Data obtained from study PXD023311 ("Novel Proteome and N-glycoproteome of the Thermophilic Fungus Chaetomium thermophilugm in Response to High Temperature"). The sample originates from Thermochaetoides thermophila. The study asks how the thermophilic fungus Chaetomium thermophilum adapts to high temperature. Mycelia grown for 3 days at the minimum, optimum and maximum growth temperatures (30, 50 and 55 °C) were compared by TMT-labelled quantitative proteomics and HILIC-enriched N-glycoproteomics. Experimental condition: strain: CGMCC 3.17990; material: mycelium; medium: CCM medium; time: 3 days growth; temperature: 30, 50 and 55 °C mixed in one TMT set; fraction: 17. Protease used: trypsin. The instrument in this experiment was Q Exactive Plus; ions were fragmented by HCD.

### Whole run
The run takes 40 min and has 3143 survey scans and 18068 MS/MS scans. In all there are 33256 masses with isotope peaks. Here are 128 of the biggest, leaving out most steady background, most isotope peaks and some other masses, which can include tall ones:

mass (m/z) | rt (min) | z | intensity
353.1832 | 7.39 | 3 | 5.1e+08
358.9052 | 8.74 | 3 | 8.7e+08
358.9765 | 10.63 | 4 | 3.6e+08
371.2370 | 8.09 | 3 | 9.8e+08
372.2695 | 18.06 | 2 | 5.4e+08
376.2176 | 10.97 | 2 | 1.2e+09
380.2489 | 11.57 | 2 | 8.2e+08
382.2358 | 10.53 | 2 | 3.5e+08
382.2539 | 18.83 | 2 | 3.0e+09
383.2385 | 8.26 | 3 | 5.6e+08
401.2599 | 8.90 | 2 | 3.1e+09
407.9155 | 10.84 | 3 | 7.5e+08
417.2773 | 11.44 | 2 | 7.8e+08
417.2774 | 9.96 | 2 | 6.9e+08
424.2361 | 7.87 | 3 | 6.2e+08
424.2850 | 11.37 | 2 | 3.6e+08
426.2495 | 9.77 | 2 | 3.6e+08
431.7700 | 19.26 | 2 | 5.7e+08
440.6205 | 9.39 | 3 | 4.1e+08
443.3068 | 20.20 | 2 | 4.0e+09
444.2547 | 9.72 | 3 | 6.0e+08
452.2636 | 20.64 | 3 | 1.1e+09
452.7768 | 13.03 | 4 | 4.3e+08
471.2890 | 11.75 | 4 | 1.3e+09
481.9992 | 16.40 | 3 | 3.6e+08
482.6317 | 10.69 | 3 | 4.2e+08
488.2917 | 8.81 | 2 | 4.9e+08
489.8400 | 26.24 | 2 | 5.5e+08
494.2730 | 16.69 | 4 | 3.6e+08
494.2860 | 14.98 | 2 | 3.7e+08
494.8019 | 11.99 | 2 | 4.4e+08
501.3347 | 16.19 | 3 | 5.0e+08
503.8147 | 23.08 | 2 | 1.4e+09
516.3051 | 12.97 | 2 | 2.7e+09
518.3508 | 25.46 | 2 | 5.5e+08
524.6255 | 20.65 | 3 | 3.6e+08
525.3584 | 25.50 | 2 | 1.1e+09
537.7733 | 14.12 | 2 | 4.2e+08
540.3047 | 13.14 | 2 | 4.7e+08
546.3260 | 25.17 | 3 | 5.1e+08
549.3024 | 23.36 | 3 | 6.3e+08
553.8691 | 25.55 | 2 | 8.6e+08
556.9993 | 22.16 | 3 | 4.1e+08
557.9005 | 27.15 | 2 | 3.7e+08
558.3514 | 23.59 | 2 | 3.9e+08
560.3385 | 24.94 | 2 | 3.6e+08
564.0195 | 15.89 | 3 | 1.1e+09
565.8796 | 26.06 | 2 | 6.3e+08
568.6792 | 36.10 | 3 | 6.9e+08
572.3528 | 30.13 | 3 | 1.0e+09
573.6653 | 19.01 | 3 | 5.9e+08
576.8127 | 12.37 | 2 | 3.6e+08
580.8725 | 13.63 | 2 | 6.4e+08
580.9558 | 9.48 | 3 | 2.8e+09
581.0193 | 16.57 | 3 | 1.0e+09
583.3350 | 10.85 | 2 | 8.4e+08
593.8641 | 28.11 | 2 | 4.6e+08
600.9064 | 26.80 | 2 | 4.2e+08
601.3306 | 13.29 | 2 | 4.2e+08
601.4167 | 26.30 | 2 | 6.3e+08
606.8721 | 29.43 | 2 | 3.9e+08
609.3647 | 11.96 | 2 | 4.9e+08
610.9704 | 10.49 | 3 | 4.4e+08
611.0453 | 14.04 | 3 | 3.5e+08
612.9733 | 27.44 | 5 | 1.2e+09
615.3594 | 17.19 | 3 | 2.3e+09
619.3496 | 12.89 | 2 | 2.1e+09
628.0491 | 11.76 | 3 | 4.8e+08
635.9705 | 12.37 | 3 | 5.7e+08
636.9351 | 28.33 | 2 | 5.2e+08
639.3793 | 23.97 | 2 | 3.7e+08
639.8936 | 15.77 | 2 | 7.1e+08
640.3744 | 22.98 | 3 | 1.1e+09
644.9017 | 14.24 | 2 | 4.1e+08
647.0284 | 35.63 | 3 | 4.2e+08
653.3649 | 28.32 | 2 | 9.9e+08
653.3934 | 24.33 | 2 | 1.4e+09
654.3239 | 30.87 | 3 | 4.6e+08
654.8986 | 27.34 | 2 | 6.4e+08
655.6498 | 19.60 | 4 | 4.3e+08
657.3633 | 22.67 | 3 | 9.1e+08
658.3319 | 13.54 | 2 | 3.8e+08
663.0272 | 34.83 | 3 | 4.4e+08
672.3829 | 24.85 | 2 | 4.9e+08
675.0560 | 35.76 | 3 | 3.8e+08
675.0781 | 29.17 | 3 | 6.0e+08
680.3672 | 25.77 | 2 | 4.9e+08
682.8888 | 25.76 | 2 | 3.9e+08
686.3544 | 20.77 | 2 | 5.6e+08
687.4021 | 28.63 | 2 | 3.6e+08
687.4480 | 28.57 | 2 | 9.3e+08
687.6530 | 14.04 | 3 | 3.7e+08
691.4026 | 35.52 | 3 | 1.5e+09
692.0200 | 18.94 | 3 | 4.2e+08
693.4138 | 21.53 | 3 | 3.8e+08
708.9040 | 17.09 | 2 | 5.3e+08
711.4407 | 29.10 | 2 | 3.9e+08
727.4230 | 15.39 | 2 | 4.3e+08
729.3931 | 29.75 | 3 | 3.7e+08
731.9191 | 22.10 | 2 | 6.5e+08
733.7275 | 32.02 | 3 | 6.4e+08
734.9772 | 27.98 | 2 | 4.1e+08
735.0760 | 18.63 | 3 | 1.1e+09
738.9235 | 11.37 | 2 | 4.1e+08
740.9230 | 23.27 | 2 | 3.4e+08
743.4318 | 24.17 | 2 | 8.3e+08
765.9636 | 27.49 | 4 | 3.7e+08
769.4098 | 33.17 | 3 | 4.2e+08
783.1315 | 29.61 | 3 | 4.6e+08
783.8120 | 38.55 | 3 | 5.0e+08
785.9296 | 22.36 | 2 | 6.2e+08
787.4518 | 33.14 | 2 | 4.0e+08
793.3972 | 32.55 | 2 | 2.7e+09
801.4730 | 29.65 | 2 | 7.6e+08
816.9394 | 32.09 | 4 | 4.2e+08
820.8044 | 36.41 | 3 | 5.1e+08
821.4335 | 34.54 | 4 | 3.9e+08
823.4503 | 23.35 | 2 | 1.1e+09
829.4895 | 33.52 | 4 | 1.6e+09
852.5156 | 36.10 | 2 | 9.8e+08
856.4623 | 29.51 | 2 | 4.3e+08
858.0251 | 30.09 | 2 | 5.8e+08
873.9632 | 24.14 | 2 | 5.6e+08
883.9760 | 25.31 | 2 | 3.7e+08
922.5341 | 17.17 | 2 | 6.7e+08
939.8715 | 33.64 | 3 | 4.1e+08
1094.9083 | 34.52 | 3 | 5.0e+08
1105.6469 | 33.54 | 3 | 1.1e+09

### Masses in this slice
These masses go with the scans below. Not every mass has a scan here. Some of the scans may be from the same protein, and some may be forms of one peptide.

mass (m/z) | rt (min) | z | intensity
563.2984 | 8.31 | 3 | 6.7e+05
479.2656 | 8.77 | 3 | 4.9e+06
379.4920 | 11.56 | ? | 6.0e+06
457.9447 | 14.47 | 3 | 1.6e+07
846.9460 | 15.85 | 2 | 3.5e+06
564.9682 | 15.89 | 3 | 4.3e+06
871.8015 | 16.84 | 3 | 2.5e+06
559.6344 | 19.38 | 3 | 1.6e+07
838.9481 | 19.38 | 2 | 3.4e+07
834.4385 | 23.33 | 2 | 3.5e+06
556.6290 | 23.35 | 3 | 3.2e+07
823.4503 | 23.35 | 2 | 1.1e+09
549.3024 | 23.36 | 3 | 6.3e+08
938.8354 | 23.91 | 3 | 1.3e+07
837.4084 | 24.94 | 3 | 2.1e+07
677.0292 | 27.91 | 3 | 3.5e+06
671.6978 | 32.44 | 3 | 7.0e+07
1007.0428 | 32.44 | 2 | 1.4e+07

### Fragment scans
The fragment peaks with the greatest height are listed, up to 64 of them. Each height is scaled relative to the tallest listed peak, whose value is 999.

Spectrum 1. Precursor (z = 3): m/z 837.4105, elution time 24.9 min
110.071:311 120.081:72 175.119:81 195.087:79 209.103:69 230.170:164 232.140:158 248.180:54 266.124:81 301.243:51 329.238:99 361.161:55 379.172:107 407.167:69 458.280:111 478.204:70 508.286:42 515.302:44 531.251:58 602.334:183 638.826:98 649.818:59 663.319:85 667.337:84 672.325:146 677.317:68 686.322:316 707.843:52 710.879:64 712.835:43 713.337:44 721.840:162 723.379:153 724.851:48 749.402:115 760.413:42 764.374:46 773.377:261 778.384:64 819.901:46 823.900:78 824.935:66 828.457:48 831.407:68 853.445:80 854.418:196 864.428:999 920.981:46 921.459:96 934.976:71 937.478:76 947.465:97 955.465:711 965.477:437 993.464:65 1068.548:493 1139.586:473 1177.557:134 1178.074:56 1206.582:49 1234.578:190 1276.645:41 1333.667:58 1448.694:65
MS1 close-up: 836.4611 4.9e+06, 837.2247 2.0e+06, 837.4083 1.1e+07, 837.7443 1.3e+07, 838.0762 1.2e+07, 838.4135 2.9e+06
Candidate: [+229.1629]-VEGSFDTPN[+0.9840]GHAITMSQYLGR (confidence 99%)
Assignments:
y1 175.119
y2 232.140
y4 508.286
y6 723.379
y7 854.418
y8 955.465
y9 1068.548
y10 1139.586
y11 1276.645
y11 2+ 638.826
y12 1333.667
y12 2+ 667.337
y13 1448.694
y13 2+ 724.851
y14 2+ 773.377
y15 2+ 823.900
b1 329.238
b2 458.280
b3 515.302
b4 602.334
b5 749.402
b6 864.428
b7 965.477
b9 1177.557
b10 1234.578
b11 2+ 686.322
b12 2+ 721.840
b13 2+ 778.384
y14-H2O 2+ 764.374
b7-H2O 947.465
b11-H2O 2+ 677.317
b12-H2O 2+ 712.835
b14-H2O 2+ 819.901
b17-NH3 2+ 993.464
a1 301.243
a7 937.478
a10 1206.582
p-H2O 3+ 831.407
internal-GH 195.087
internal-HA 209.103
internal-GHA 266.124
internal-PN[+0.9840]GH 407.167
internal-PN[+0.9840]GHA 478.204
H immonium 110.071
F immonium 120.081
tag ion 230.170
b12-H2O 2+ isotope 713.337

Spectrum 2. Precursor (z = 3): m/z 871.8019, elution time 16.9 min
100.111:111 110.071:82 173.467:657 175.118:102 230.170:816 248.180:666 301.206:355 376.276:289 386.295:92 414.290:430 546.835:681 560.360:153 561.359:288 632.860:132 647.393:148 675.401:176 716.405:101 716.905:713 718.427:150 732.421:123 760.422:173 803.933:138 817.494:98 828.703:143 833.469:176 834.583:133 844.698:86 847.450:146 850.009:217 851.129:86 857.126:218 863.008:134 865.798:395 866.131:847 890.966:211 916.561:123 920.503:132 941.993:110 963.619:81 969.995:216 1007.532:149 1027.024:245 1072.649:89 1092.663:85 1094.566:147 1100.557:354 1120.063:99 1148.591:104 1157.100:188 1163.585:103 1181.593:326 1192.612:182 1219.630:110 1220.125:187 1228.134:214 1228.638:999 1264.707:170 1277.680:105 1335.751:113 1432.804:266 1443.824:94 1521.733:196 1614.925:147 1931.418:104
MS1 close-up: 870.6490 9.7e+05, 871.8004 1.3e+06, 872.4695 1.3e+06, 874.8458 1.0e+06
Candidate: [+229.1629]-AIFNGTSSSSPAGDEETK[+229.1629]K[+229.1629] (confidence 99%)
Assignments:
y1 376.276
y3 834.583
y4 963.619
y5 1092.663
y5 2+ 546.835
y7 1264.707
y7 2+ 632.860
y8 1335.751
y9 1432.804
y9 2+ 716.905
y10 2+ 760.422
y11 2+ 803.933
y12 2+ 847.450
y13 2+ 890.966
y15 2+ 969.995
y16 2+ 1027.024
y17 2+ 1100.557
y18 2+ 1157.100
b1 301.206
b2 414.290
b3 561.359
b4 675.401
b5 732.421
b6 833.469
b7 920.503
b8 1007.532
b9 1094.566
b10 1181.593
b14 1521.733
y18-NH3 2+ 1148.591
b10-H2O 1163.585
a2 386.295
p-H2O 3+ 865.798
p-NH3 3+ 866.131
tag ion 230.170

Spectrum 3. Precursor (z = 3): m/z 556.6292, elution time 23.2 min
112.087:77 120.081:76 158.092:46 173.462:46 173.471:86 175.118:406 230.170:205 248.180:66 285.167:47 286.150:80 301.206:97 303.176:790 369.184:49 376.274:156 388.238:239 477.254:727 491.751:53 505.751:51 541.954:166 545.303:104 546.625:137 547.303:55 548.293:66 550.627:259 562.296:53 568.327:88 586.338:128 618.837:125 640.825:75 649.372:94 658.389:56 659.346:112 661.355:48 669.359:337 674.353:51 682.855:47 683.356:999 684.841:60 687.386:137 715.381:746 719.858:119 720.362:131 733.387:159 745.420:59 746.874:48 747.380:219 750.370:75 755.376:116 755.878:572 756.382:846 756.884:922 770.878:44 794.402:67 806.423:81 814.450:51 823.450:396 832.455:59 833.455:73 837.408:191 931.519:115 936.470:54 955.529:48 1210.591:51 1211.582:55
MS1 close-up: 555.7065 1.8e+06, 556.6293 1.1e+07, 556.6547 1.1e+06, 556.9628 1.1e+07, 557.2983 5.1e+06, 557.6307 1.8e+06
Candidate: [+229.1629]-ASPTEVSSILEQR + a sodium ion in place of a proton (+21.982 Da) (site open) (confidence 90%)
Assignments:
y1 175.118
y2 303.176
y4 545.303
y5 658.389
y6 745.420
y7 832.455
y8 931.519
y11 2+ 640.825
b1 301.206
b2 388.238
b4 586.338
y1-NH3 158.092
y2-H2O 285.167
y2-NH3 286.150
b4-H2O 568.327
p-H2O 3+ 550.627
R-NH3 immonium 112.087
tag ion 230.170

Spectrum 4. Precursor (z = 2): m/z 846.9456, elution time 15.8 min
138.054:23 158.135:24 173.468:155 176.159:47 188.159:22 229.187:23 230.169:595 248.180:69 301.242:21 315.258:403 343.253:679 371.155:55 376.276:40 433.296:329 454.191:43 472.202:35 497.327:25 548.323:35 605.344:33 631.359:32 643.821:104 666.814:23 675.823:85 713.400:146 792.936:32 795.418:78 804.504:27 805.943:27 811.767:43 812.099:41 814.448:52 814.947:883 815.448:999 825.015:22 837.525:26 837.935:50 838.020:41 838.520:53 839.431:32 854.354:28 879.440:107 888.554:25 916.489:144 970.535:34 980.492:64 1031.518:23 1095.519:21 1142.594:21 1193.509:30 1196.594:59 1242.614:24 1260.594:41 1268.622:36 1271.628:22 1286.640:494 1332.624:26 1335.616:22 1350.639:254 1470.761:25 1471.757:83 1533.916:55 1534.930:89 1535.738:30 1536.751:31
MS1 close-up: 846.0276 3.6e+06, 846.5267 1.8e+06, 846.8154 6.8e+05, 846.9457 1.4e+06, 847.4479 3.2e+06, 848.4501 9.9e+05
Candidate: [+229.1629]-IPGTDTPSM[+15.9949]DGK[+229.1629] (confidence 99%)
Assignments:
y1 376.276
y2 433.296
y3 548.323
y6 879.440
y7 980.492
y8 1095.519
y11 1350.639
y11 2+ 675.823
b1 343.253
b3 497.327
b5 713.400
b6 814.448
b10 1260.594
y4-CH4SO 631.359
y6-CH4SO 815.448
y7-CH4SO 916.489
y8-CH4SO 1031.518
y11-CH4SO 1286.640
y11-H2O 1332.624
y11-CH4SO 2+ 643.821
y11-H2O 2+ 666.814
b10-CH4SO 1196.594
a1 315.258
p-CH4SO 2+ 814.947
p-H2O 2+ 837.935
internal-PGTD 371.155
internal-PGTDT 472.202
tag ion 230.169

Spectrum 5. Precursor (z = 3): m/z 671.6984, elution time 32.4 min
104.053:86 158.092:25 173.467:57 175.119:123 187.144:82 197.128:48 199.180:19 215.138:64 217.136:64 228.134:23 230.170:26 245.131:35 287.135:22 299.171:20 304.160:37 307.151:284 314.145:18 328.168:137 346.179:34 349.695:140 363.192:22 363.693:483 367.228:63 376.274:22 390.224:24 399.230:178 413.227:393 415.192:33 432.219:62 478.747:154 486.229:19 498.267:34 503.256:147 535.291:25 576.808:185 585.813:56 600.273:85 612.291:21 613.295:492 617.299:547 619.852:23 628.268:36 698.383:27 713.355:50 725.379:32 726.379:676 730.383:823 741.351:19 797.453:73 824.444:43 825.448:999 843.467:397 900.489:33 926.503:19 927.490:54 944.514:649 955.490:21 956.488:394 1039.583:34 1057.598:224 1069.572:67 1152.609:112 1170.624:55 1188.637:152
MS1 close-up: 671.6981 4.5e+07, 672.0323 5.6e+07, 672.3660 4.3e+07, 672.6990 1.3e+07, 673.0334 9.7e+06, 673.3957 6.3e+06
Candidate: [+229.1629]-HMDLVMLTLLNAQER (confidence 99%)
Assignments:
y1 175.119
y2 304.160
y3 432.219
y4 503.256
y5 617.299
y6 730.383
y7 843.467
y8 944.514
y9 1057.598
y10 1188.637
b1 367.228
b2 498.267
b3 613.295
b3 2+ 307.151
b4 726.379
b4 2+ 363.693
b5 825.448
b5 2+ 413.227
b6 956.488
b6 2+ 478.747
b7 1069.572
b7 2+ 535.291
b8 1170.624
b8 2+ 585.813
y1-NH3 158.092
y2-NH3 287.135
y3-NH3 415.192
y4-NH3 486.229
y5-NH3 600.273
y6-NH3 713.355
y8-H2O 926.503
y8-NH3 927.490
y9-H2O 1039.583
b8-H2O 1152.609
b8-H2O 2+ 576.808
a4 698.383
a5 797.453
internal-LT-CO 187.144
internal-LT-H2O 197.128
internal-LT 215.138
internal-ML-CO 217.136
internal-LN 228.134
internal-ML 245.131
internal-LNA 299.171
internal-NAQ 314.145
internal-MLT-H2O 328.168
internal-MLT 346.179
M immonium 104.053
tag ion 230.170

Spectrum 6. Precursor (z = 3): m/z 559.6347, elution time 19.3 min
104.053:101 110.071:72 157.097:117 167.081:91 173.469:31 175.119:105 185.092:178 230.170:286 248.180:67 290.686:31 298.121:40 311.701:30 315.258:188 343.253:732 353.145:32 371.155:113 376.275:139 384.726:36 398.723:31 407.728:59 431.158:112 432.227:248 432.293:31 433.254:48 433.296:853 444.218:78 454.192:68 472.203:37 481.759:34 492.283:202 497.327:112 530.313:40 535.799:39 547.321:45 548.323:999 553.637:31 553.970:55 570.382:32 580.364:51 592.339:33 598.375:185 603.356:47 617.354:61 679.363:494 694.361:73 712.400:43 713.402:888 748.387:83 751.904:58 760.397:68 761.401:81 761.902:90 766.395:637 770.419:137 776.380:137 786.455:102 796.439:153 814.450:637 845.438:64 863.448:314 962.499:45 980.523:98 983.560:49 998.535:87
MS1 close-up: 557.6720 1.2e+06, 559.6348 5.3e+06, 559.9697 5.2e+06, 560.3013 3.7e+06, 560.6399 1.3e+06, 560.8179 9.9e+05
Relative to scan 4, this peptide measures about 15.99 Da lighter. The peaks in common include scan 4's b1, b3, b5, b6, y1, y2 and y3. Moved by the same mass: that scan's y6 to 863.448.
Candidate: [+229.1629]-IPGTDTPSMDGK[+229.1629] (confidence 99%)
Assignments:
y1 376.275
y2 433.296
y3 548.323
y4 679.363
y5 766.395
y6 863.448
y6 2+ 432.227
b1 343.253
b3 497.327
b4 598.375
b5 713.402
b6 814.450
b8 998.535
y3-H2O 530.313
y5-H2O 748.387
y6-H2O 845.438
b4-H2O 580.364
b6-H2O 796.439
b8-H2O 980.523
a1 315.258
a4 570.382
a6 786.455
p-H2O 3+ 553.637
internal-PS-CO 157.097
internal-PS-H2O 167.081
internal-PS 185.092
internal-PGTD 371.155
internal-PSMD 431.158
internal-PGTDT 472.203
M immonium 104.053
tag ion 230.170
p-H2O 3+ isotope 553.970

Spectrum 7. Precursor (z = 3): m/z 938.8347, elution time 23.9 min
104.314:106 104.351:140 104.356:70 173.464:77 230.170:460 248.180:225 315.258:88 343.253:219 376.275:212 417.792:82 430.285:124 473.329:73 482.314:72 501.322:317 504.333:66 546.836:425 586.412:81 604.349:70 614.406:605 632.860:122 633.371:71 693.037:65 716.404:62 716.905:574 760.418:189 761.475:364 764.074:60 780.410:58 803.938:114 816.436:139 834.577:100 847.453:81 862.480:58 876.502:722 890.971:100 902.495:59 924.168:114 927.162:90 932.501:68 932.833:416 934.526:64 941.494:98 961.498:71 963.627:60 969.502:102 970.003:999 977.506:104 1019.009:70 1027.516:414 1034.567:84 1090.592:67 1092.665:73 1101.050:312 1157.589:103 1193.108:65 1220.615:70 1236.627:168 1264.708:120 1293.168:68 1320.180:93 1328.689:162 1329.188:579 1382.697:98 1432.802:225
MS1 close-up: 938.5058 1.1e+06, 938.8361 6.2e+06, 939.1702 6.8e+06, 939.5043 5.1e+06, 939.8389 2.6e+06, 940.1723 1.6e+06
Against scan 2, this peptide measures about 201.10 Da heavier. Recurring here: that scan's y7 2+, y9, y9 2+, y10 2+, y11 2+, y12 2+, y13 2+ and y15 2+. Shifted by that mass: scan 2's b4 to 876.502 (b6 here), b6 to 1034.567 (b8 here), b10 to 1382.697 (b12 here).
Candidate: [+229.1629]-LSAIFN[+0.9840]GTSSSSPAGDEETK[+229.1629]K[+229.1629] (confidence 99%)
Assignments:
y1 376.275
y3 834.577
y3 2+ 417.792
y4 963.627
y4 2+ 482.314
y5 1092.665
y5 2+ 546.836
y6 2+ 604.349
y7 1264.708
y7 2+ 632.860
y9 1432.802
y9 2+ 716.905
y10 2+ 760.418
y11 2+ 803.938
y12 2+ 847.453
y13 2+ 890.971
y14 2+ 941.494
y15 2+ 970.003
y16 2+ 1027.516
y17 2+ 1101.050
y18 2+ 1157.589
y19 2+ 1193.108
y20 2+ 1236.627
b1 343.253
b2 430.285
b3 501.322
b4 614.406
b5 761.475
b6 876.502
b8 1034.567
b12 1382.697
y15-NH3 2+ 961.498
y16-NH3 2+ 1019.009
a1 315.258
a3 473.329
a4 586.412
p-H2O 3+ 932.833
tag ion 230.170

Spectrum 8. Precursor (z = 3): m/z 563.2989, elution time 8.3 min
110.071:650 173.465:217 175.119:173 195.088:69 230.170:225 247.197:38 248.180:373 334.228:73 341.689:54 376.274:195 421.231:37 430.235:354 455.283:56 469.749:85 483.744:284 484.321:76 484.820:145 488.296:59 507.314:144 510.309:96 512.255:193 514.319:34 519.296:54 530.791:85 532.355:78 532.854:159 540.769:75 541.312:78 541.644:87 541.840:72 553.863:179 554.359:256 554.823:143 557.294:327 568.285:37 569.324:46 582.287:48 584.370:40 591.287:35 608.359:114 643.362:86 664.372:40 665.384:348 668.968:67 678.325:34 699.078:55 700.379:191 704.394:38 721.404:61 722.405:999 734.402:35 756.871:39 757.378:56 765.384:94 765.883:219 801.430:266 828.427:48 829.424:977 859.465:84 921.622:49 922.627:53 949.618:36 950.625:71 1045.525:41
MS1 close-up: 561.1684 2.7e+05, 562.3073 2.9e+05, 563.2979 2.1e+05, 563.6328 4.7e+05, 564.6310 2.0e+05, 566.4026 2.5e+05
Candidate: [+229.1629]-GPASTGEHGGTMK[+229.1629] (confidence 99%)
Assignments:
y1 376.274
y2 507.314
y3 608.359
y4 665.384
y5 722.405
y6 859.465
y6 2+ 430.235
y8 1045.525
b3 455.283
b5 643.362
b6 700.379
b7 829.424
b8 2+ 483.744
b9 2+ 512.255
b10 2+ 540.769
b11 2+ 591.287
y5-H2O 704.394
y6-H2O 2+ 421.231
b11-H2O 2+ 582.287
a7 801.430
p-H2O 3+ 557.294
internal-HG 195.088
H immonium 110.071
tag ion 230.170

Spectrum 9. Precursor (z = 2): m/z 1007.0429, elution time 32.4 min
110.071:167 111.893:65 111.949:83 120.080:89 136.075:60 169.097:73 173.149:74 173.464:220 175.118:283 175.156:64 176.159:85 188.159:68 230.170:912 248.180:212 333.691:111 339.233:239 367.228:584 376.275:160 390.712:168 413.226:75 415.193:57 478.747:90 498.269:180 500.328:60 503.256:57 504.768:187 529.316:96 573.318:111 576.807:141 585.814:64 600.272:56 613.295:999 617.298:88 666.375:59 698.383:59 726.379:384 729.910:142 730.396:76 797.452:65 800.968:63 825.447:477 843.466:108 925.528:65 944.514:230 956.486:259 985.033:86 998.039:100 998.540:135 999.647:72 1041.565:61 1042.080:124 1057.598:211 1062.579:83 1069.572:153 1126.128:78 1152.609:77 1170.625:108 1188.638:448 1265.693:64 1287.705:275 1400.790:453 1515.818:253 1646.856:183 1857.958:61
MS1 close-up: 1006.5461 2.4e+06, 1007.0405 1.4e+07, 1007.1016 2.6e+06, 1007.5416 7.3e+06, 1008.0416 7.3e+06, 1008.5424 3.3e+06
Same neutral mass as scan 5, in a different charge state and at about the same time. Recurring here: that scan's b8 2+, y1, y4, y5, y7, y8, y9 and y10.
Candidate: [+229.1629]-HMDLVMLTLLNAQER (confidence 99%)
Assignments:
y1 175.118
y4 503.256
y5 617.298
y7 843.466
y8 944.514
y9 1057.598
y10 1188.638
y11 1287.705
y12 1400.790
y13 1515.818
y14 1646.856
b1 367.228
b2 498.269
b3 613.295
b4 726.379
b5 825.447
b6 956.486
b7 1069.572
b8 1170.625
b8 2+ 585.814
y3-NH3 415.193
y5-NH3 600.272
b8-H2O 1152.609
b8-H2O 2+ 576.807
b9-H2O 1265.693
a1 339.233
a4 698.383
a5 797.452
p-H2O 2+ 998.039
H immonium 110.071
tag ion 230.170
p-H2O 2+ isotope 998.540

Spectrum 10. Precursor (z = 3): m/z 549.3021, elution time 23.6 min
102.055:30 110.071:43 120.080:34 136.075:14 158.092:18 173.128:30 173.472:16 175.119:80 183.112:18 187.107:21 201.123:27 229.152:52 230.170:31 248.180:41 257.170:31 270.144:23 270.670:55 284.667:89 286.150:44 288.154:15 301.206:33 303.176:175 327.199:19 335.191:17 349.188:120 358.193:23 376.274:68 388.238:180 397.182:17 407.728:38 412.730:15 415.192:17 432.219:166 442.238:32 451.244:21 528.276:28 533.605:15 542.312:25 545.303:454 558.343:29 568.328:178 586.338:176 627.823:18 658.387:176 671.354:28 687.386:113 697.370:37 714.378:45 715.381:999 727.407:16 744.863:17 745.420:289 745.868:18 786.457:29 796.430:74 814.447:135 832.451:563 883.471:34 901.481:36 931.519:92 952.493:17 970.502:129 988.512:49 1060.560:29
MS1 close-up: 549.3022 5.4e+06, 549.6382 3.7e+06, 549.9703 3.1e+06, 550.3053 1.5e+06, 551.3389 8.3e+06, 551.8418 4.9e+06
Against scan 3, this peptide measures about 21.98 Da lighter. Recurring here: scan 3's b4, y1, y2, y4, y5, y6, y7 and y8.
Candidate: [+229.1629]-ASPTEVSSILEQR (confidence 99%)
Assignments:
y1 175.119
y2 303.176
y3 432.219
y4 545.303
y5 658.387
y6 745.420
y7 832.451
y8 931.519
y9 1060.560
b1 301.206
b2 388.238
b4 586.338
b5 715.381
b6 814.447
b7 901.481
b8 988.512
y1-NH3 158.092
y2-NH3 286.150
y3-NH3 415.192
y4-NH3 528.276
y6-H2O 727.407
y7-H2O 2+ 407.728
b4-H2O 568.328
b5-H2O 697.370
b7-H2O 883.471
b8-H2O 970.502
a4 558.343
a5 687.386
a6 786.457
internal-SI-CO 173.128
internal-SI-H2O 183.112
internal-VS 187.107
internal-SI 201.123
internal-SSI-H2O 270.144
internal-SSI 288.154
E immonium 102.055
tag ion 230.170

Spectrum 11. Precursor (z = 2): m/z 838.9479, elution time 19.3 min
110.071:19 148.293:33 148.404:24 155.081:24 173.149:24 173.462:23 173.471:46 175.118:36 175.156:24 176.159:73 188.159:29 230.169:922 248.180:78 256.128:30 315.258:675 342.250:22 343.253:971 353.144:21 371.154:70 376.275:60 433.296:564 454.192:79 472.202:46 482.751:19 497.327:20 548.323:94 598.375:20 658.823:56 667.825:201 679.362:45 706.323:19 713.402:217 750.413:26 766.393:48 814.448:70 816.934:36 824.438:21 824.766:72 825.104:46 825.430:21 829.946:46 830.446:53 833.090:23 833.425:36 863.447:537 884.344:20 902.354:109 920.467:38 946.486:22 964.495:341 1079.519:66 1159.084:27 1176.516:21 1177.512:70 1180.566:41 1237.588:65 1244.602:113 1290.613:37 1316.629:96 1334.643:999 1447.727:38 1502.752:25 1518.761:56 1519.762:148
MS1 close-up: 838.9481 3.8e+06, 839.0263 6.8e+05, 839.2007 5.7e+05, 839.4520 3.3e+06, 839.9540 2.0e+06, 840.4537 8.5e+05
The same neutral mass as scan 6, at another charge and at about the same time. Recurring here: that scan's b5, b6, y1, y2, y3, y4, y5 and y6.
Candidate: [+229.1629]-IPGTDTPSMDGK[+229.1629] (confidence 99%)
Assignments:
y1 376.275
y2 433.296
y3 548.323
y4 679.362
y5 766.393
y6 863.447
y7 964.495
y7 2+ 482.751
y8 1079.519
y9 1180.566
y10 1237.588
y11 1334.643
y11 2+ 667.825
b1 343.253
b3 497.327
b4 598.375
b5 713.402
b6 814.448
b10 1244.602
y7-H2O 946.486
y11-H2O 1316.629
y11-H2O 2+ 658.823
a1 315.258
p-H2O 2+ 829.946
internal-PG 155.081
internal-PGT 256.128
internal-PGTD 371.154
internal-PGTDT 472.202
tag ion 230.169
p-H2O 2+ isotope 830.446

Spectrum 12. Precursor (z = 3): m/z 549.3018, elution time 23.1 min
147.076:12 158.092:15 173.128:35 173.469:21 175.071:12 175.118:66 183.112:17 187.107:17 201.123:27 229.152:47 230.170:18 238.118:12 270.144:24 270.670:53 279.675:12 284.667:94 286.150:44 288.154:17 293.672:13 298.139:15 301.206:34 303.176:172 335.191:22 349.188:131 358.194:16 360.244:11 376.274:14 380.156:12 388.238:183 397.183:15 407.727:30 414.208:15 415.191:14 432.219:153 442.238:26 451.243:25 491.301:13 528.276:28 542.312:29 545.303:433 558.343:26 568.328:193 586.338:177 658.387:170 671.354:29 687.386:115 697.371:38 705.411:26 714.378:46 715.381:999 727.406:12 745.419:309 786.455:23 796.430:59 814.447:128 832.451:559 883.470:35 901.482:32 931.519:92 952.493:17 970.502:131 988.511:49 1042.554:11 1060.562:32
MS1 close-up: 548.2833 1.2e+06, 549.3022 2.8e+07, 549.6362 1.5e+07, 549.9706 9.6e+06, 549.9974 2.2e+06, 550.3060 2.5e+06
Same precursor as scan 10. The peaks in common include that scan's y2, y3, y4, y5, y6, y7, y8 and y9.
Candidate: [+229.1629]-ASPTEVSSILEQR (confidence 99%)
Assignments:
y1 175.118
y2 303.176
y3 432.219
y4 545.303
y5 658.387
y6 745.419
y7 832.451
y8 931.519
y9 1060.562
b1 301.206
b2 388.238
b4 586.338
b5 715.381
b6 814.447
b7 901.482
b8 988.511
y1-NH3 158.092
y2-NH3 286.150
y3-H2O 414.208
y3-NH3 415.191
y4-NH3 528.276
y6-H2O 727.406
y7-H2O 2+ 407.727
y9-H2O 1042.554
b4-H2O 568.328
b5-H2O 697.371
b7-H2O 883.470
b8-H2O 970.502
a2 360.244
a4 558.343
a5 687.386
a6 786.455
internal-SS-CO 147.076
internal-SI-CO 173.128
internal-SS 175.071
internal-SI-H2O 183.112
internal-VS 187.107
internal-SI 201.123
internal-SSI-H2O 270.144
internal-SSI 288.154
tag ion 230.170

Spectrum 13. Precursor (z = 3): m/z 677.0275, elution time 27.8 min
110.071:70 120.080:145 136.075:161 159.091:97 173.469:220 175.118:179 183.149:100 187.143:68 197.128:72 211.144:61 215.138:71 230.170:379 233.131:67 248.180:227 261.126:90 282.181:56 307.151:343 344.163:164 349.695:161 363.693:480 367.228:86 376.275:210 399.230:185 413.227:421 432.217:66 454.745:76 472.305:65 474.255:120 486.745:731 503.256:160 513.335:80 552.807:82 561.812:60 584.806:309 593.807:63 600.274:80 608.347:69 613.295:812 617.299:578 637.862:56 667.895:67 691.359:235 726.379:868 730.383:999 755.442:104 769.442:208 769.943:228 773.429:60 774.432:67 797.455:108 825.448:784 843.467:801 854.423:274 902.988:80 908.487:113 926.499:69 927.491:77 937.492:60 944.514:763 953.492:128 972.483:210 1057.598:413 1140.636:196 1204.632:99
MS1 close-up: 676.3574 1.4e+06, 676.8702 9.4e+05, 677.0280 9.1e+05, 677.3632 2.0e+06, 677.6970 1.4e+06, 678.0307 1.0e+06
Compared with scan 5, the neutral mass is about 15.99 Da heavier. Recurring here: that scan's y1, y3, y4, y5, y6, y7, y8 and y9. Shifted by that mass, divided by the ion's charge: that scan's b6 to 972.483, b6 2+ to 486.745, b8 2+ to 593.807, y10 to 1204.632.
Candidate: [+229.1629]-HMDLVM[+15.9949]LTLLNAQER (confidence 99%)
Assignments:
y1 175.118
y3 432.217
y4 503.256
y5 617.299
y6 730.383
y7 843.467
y8 944.514
y9 1057.598
y10 1204.632
b1 367.228
b3 613.295
b3 2+ 307.151
b4 726.379
b4 2+ 363.693
b5 825.448
b5 2+ 413.227
b6 972.483
b6 2+ 486.745
b8 2+ 593.807
y5-NH3 600.274
y8-H2O 926.499
y8-NH3 927.491
y10-CH4SO 1140.636
b6-CH4SO 908.487
b8-H2O 2+ 584.806
a5 797.455
internal-LT-CO 187.143
internal-LT-H2O 197.128
internal-LT 215.138
internal-M[+15.9949]L-CO 233.131
internal-M[+15.9949]L 261.126
H immonium 110.071
tag ion 230.170

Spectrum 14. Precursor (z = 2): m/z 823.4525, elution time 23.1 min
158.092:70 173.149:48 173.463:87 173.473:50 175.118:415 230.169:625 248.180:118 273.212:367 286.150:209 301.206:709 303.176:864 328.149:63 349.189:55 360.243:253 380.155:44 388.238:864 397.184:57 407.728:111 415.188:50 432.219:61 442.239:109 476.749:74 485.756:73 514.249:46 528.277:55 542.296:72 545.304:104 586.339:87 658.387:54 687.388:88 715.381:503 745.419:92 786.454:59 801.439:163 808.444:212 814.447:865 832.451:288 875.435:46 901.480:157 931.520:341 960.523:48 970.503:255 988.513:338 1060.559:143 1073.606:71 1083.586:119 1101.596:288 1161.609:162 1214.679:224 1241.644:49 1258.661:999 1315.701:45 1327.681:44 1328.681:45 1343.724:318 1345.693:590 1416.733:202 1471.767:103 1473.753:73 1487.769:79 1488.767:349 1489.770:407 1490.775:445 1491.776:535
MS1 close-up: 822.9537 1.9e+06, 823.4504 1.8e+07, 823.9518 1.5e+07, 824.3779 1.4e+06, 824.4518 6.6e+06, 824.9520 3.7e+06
The same neutral mass as scan 10, at another charge. Recurring here: that scan's y2, y3, y4, y5, y6, y7, y8 and y9.
Candidate: [+229.1629]-ASPTEVSSILEQR (confidence 99%)
Assignments:
y1 175.118
y2 303.176
y3 432.219
y4 545.304
y5 658.387
y6 745.419
y7 832.451
y8 931.520
y9 1060.559
y10 1161.609
y11 1258.661
y12 1345.693
b1 301.206
b2 388.238
b4 586.339
b5 715.381
b6 814.447
b7 901.480
b8 988.513
b9 1101.596
b10 1214.679
b11 1343.724
y1-NH3 158.092
y2-NH3 286.150
y3-NH3 415.188
y4-NH3 528.277
y7-H2O 2+ 407.728
y11-NH3 1241.644
y12-H2O 1327.681
b8-H2O 970.503
b9-H2O 1083.586
a1 273.212
a2 360.243
a5 687.388
a6 786.454
a8 960.523
a9 1073.606
internal-PTE 328.149
internal-PTEVS 514.249
tag ion 230.169
y12-H2O isotope 1328.681

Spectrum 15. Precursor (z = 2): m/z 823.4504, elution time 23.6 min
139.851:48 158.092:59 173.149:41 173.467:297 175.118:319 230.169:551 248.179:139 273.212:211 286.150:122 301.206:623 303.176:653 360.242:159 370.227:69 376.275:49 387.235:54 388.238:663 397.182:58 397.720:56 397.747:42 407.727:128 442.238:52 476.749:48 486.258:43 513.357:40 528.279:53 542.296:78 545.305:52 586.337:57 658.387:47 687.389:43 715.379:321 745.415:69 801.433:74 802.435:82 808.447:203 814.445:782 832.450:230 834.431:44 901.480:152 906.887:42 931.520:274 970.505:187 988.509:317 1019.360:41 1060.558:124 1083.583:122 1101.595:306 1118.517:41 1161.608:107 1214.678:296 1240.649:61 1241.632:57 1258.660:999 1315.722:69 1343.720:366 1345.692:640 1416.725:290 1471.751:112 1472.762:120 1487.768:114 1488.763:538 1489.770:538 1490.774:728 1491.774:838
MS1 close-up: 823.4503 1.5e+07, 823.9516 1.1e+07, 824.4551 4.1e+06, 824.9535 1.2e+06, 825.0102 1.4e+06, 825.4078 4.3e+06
Same neutral mass as scan 10, at another charge and at about the same time. Shared peaks include that scan's y1, y2, y4, y5, y6, y7, y8 and y9.
Candidate: [+229.1629]-ASPTEVSSILEQR (confidence 99%)
Assignments:
y1 175.118
y2 303.176
y4 545.305
y5 658.387
y6 745.415
y7 832.450
y8 931.520
y9 1060.558
y10 1161.608
y11 1258.660
y12 1345.692
b1 301.206
b2 388.238
b4 586.337
b5 715.379
b6 814.445
b7 901.480
b8 988.509
b9 1101.595
b10 1214.678
b11 1343.720
y1-NH3 158.092
y2-NH3 286.150
y4-NH3 528.279
y7-H2O 2+ 407.727
y11-H2O 1240.649
y11-NH3 1241.632
b2-H2O 370.227
b8-H2O 970.505
b9-H2O 1083.583
a1 273.212
a2 360.242
a5 687.389
a11 1315.722
tag ion 230.169

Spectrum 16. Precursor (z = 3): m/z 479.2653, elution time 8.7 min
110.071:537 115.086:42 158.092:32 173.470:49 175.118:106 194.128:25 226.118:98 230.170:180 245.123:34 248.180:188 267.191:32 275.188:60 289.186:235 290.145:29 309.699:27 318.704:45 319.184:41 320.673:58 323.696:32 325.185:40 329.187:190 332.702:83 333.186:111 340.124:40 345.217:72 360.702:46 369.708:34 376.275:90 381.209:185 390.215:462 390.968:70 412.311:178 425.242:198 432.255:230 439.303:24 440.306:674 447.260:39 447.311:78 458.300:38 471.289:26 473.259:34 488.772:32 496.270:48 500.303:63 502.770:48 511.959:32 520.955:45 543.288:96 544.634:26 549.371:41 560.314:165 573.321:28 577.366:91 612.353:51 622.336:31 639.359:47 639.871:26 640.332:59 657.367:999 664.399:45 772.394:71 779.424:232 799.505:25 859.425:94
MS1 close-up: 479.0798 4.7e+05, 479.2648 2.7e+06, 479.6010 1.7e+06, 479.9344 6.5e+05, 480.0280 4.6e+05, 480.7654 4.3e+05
Candidate: [+229.1629]-PIHSDPQVASR (confidence 99%)
Assignments:
y1 175.118
y3 333.186
y4 432.255
y5 560.314
y6 657.367
y6 2+ 329.187
y7 772.394
y8 859.425
b2 440.306
b3 577.366
b3 2+ 289.186
b4 664.399
b4 2+ 332.702
b5 779.424
b5 2+ 390.215
b7 2+ 502.770
y1-NH3 158.092
y2-NH3 245.123
y5-NH3 543.288
y6-H2O 639.359
y6-NH3 2+ 320.673
b4-H2O 2+ 323.696
b5-H2O 2+ 381.209
b10-H2O 2+ 622.336
a2 412.311
a3 549.371
p-H2O 3+ 473.259
internal-PQ 226.118
internal-PQV 325.185
internal-HSD 340.124
H immonium 110.071
tag ion 230.170

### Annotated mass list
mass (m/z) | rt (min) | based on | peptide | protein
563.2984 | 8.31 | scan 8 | [+229.1629]-GPASTGEHGGTMK[+229.1629] | Cellobiose dehydrogenase-like protein (G0S434)
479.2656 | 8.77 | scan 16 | [+229.1629]-PIHSDPQVASR | O-methyltransferase C-terminal domain-containing protein (G0S1L6)
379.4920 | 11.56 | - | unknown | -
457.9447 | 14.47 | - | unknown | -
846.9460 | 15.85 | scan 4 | [+229.1629]-IPGTDTPSM[+15.9949]DGK[+229.1629] | Cellobiose dehydrogenase-like protein (G0S434)
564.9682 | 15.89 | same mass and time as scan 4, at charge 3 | [+229.1629]-IPGTDTPSM[+15.9949]DGK[+229.1629] | Cellobiose dehydrogenase-like protein (G0S434)
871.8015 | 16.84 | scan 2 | [+229.1629]-AIFNGTSSSSPAGDEETK[+229.1629]K[+229.1629] | O-methyltransferase C-terminal domain-containing protein (G0S1L6)
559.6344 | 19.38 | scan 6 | [+229.1629]-IPGTDTPSMDGK[+229.1629] | Cellobiose dehydrogenase-like protein (G0S434)
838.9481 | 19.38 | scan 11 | [+229.1629]-IPGTDTPSMDGK[+229.1629] | Cellobiose dehydrogenase-like protein (G0S434)
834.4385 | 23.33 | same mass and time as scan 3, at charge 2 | [+229.1629]-ASPTEVSSILEQR + a sodium ion in place of a proton (+21.982 Da) (site open) | ATP synthase subunit alpha (G0SHR7)
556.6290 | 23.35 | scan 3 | [+229.1629]-ASPTEVSSILEQR and a sodium ion in place of a proton (+21.982 Da), position not fixed by the fragments | ATP synthase subunit alpha (G0SHR7)
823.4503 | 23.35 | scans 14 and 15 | [+229.1629]-ASPTEVSSILEQR | ATP synthase subunit alpha (G0SHR7)
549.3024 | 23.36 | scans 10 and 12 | [+229.1629]-ASPTEVSSILEQR | ATP synthase subunit alpha (G0SHR7)
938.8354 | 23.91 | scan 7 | [+229.1629]-LSAIFN[+0.9840]GTSSSSPAGDEETK[+229.1629]K[+229.1629] | O-methyltransferase C-terminal domain-containing protein (G0S1L6)
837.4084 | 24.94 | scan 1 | [+229.1629]-VEGSFDTPN[+0.9840]GHAITMSQYLGR | Cellobiose dehydrogenase-like protein (G0S434)
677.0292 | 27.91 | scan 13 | [+229.1629]-HMDLVM[+15.9949]LTLLNAQER | O-methyltransferase C-terminal domain-containing protein (G0S1L6)
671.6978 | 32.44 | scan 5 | [+229.1629]-HMDLVMLTLLNAQER | O-methyltransferase C-terminal domain-containing protein (G0S1L6)
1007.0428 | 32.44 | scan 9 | [+229.1629]-HMDLVMLTLLNAQER | O-methyltransferase C-terminal domain-containing protein (G0S1L6)

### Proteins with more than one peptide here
- Scans 1, 4, 6, 8 and 11: 3 peptides of Cellobiose dehydrogenase-like protein (CTHT_0022390, G0S434, Chaetomium thermophilum). These scans cover residues 284-296, 380-391 and 625-645 of its 832 residues.
- Scans 2, 5, 7, 9, 13 and 16: 4 peptides of O-methyltransferase C-terminal domain-containing protein (CTHT_0014040, G0S1L6, Chaetomium thermophilum). These scans cover residues 26-46, 376-386 and 460-474 of its 523 residues.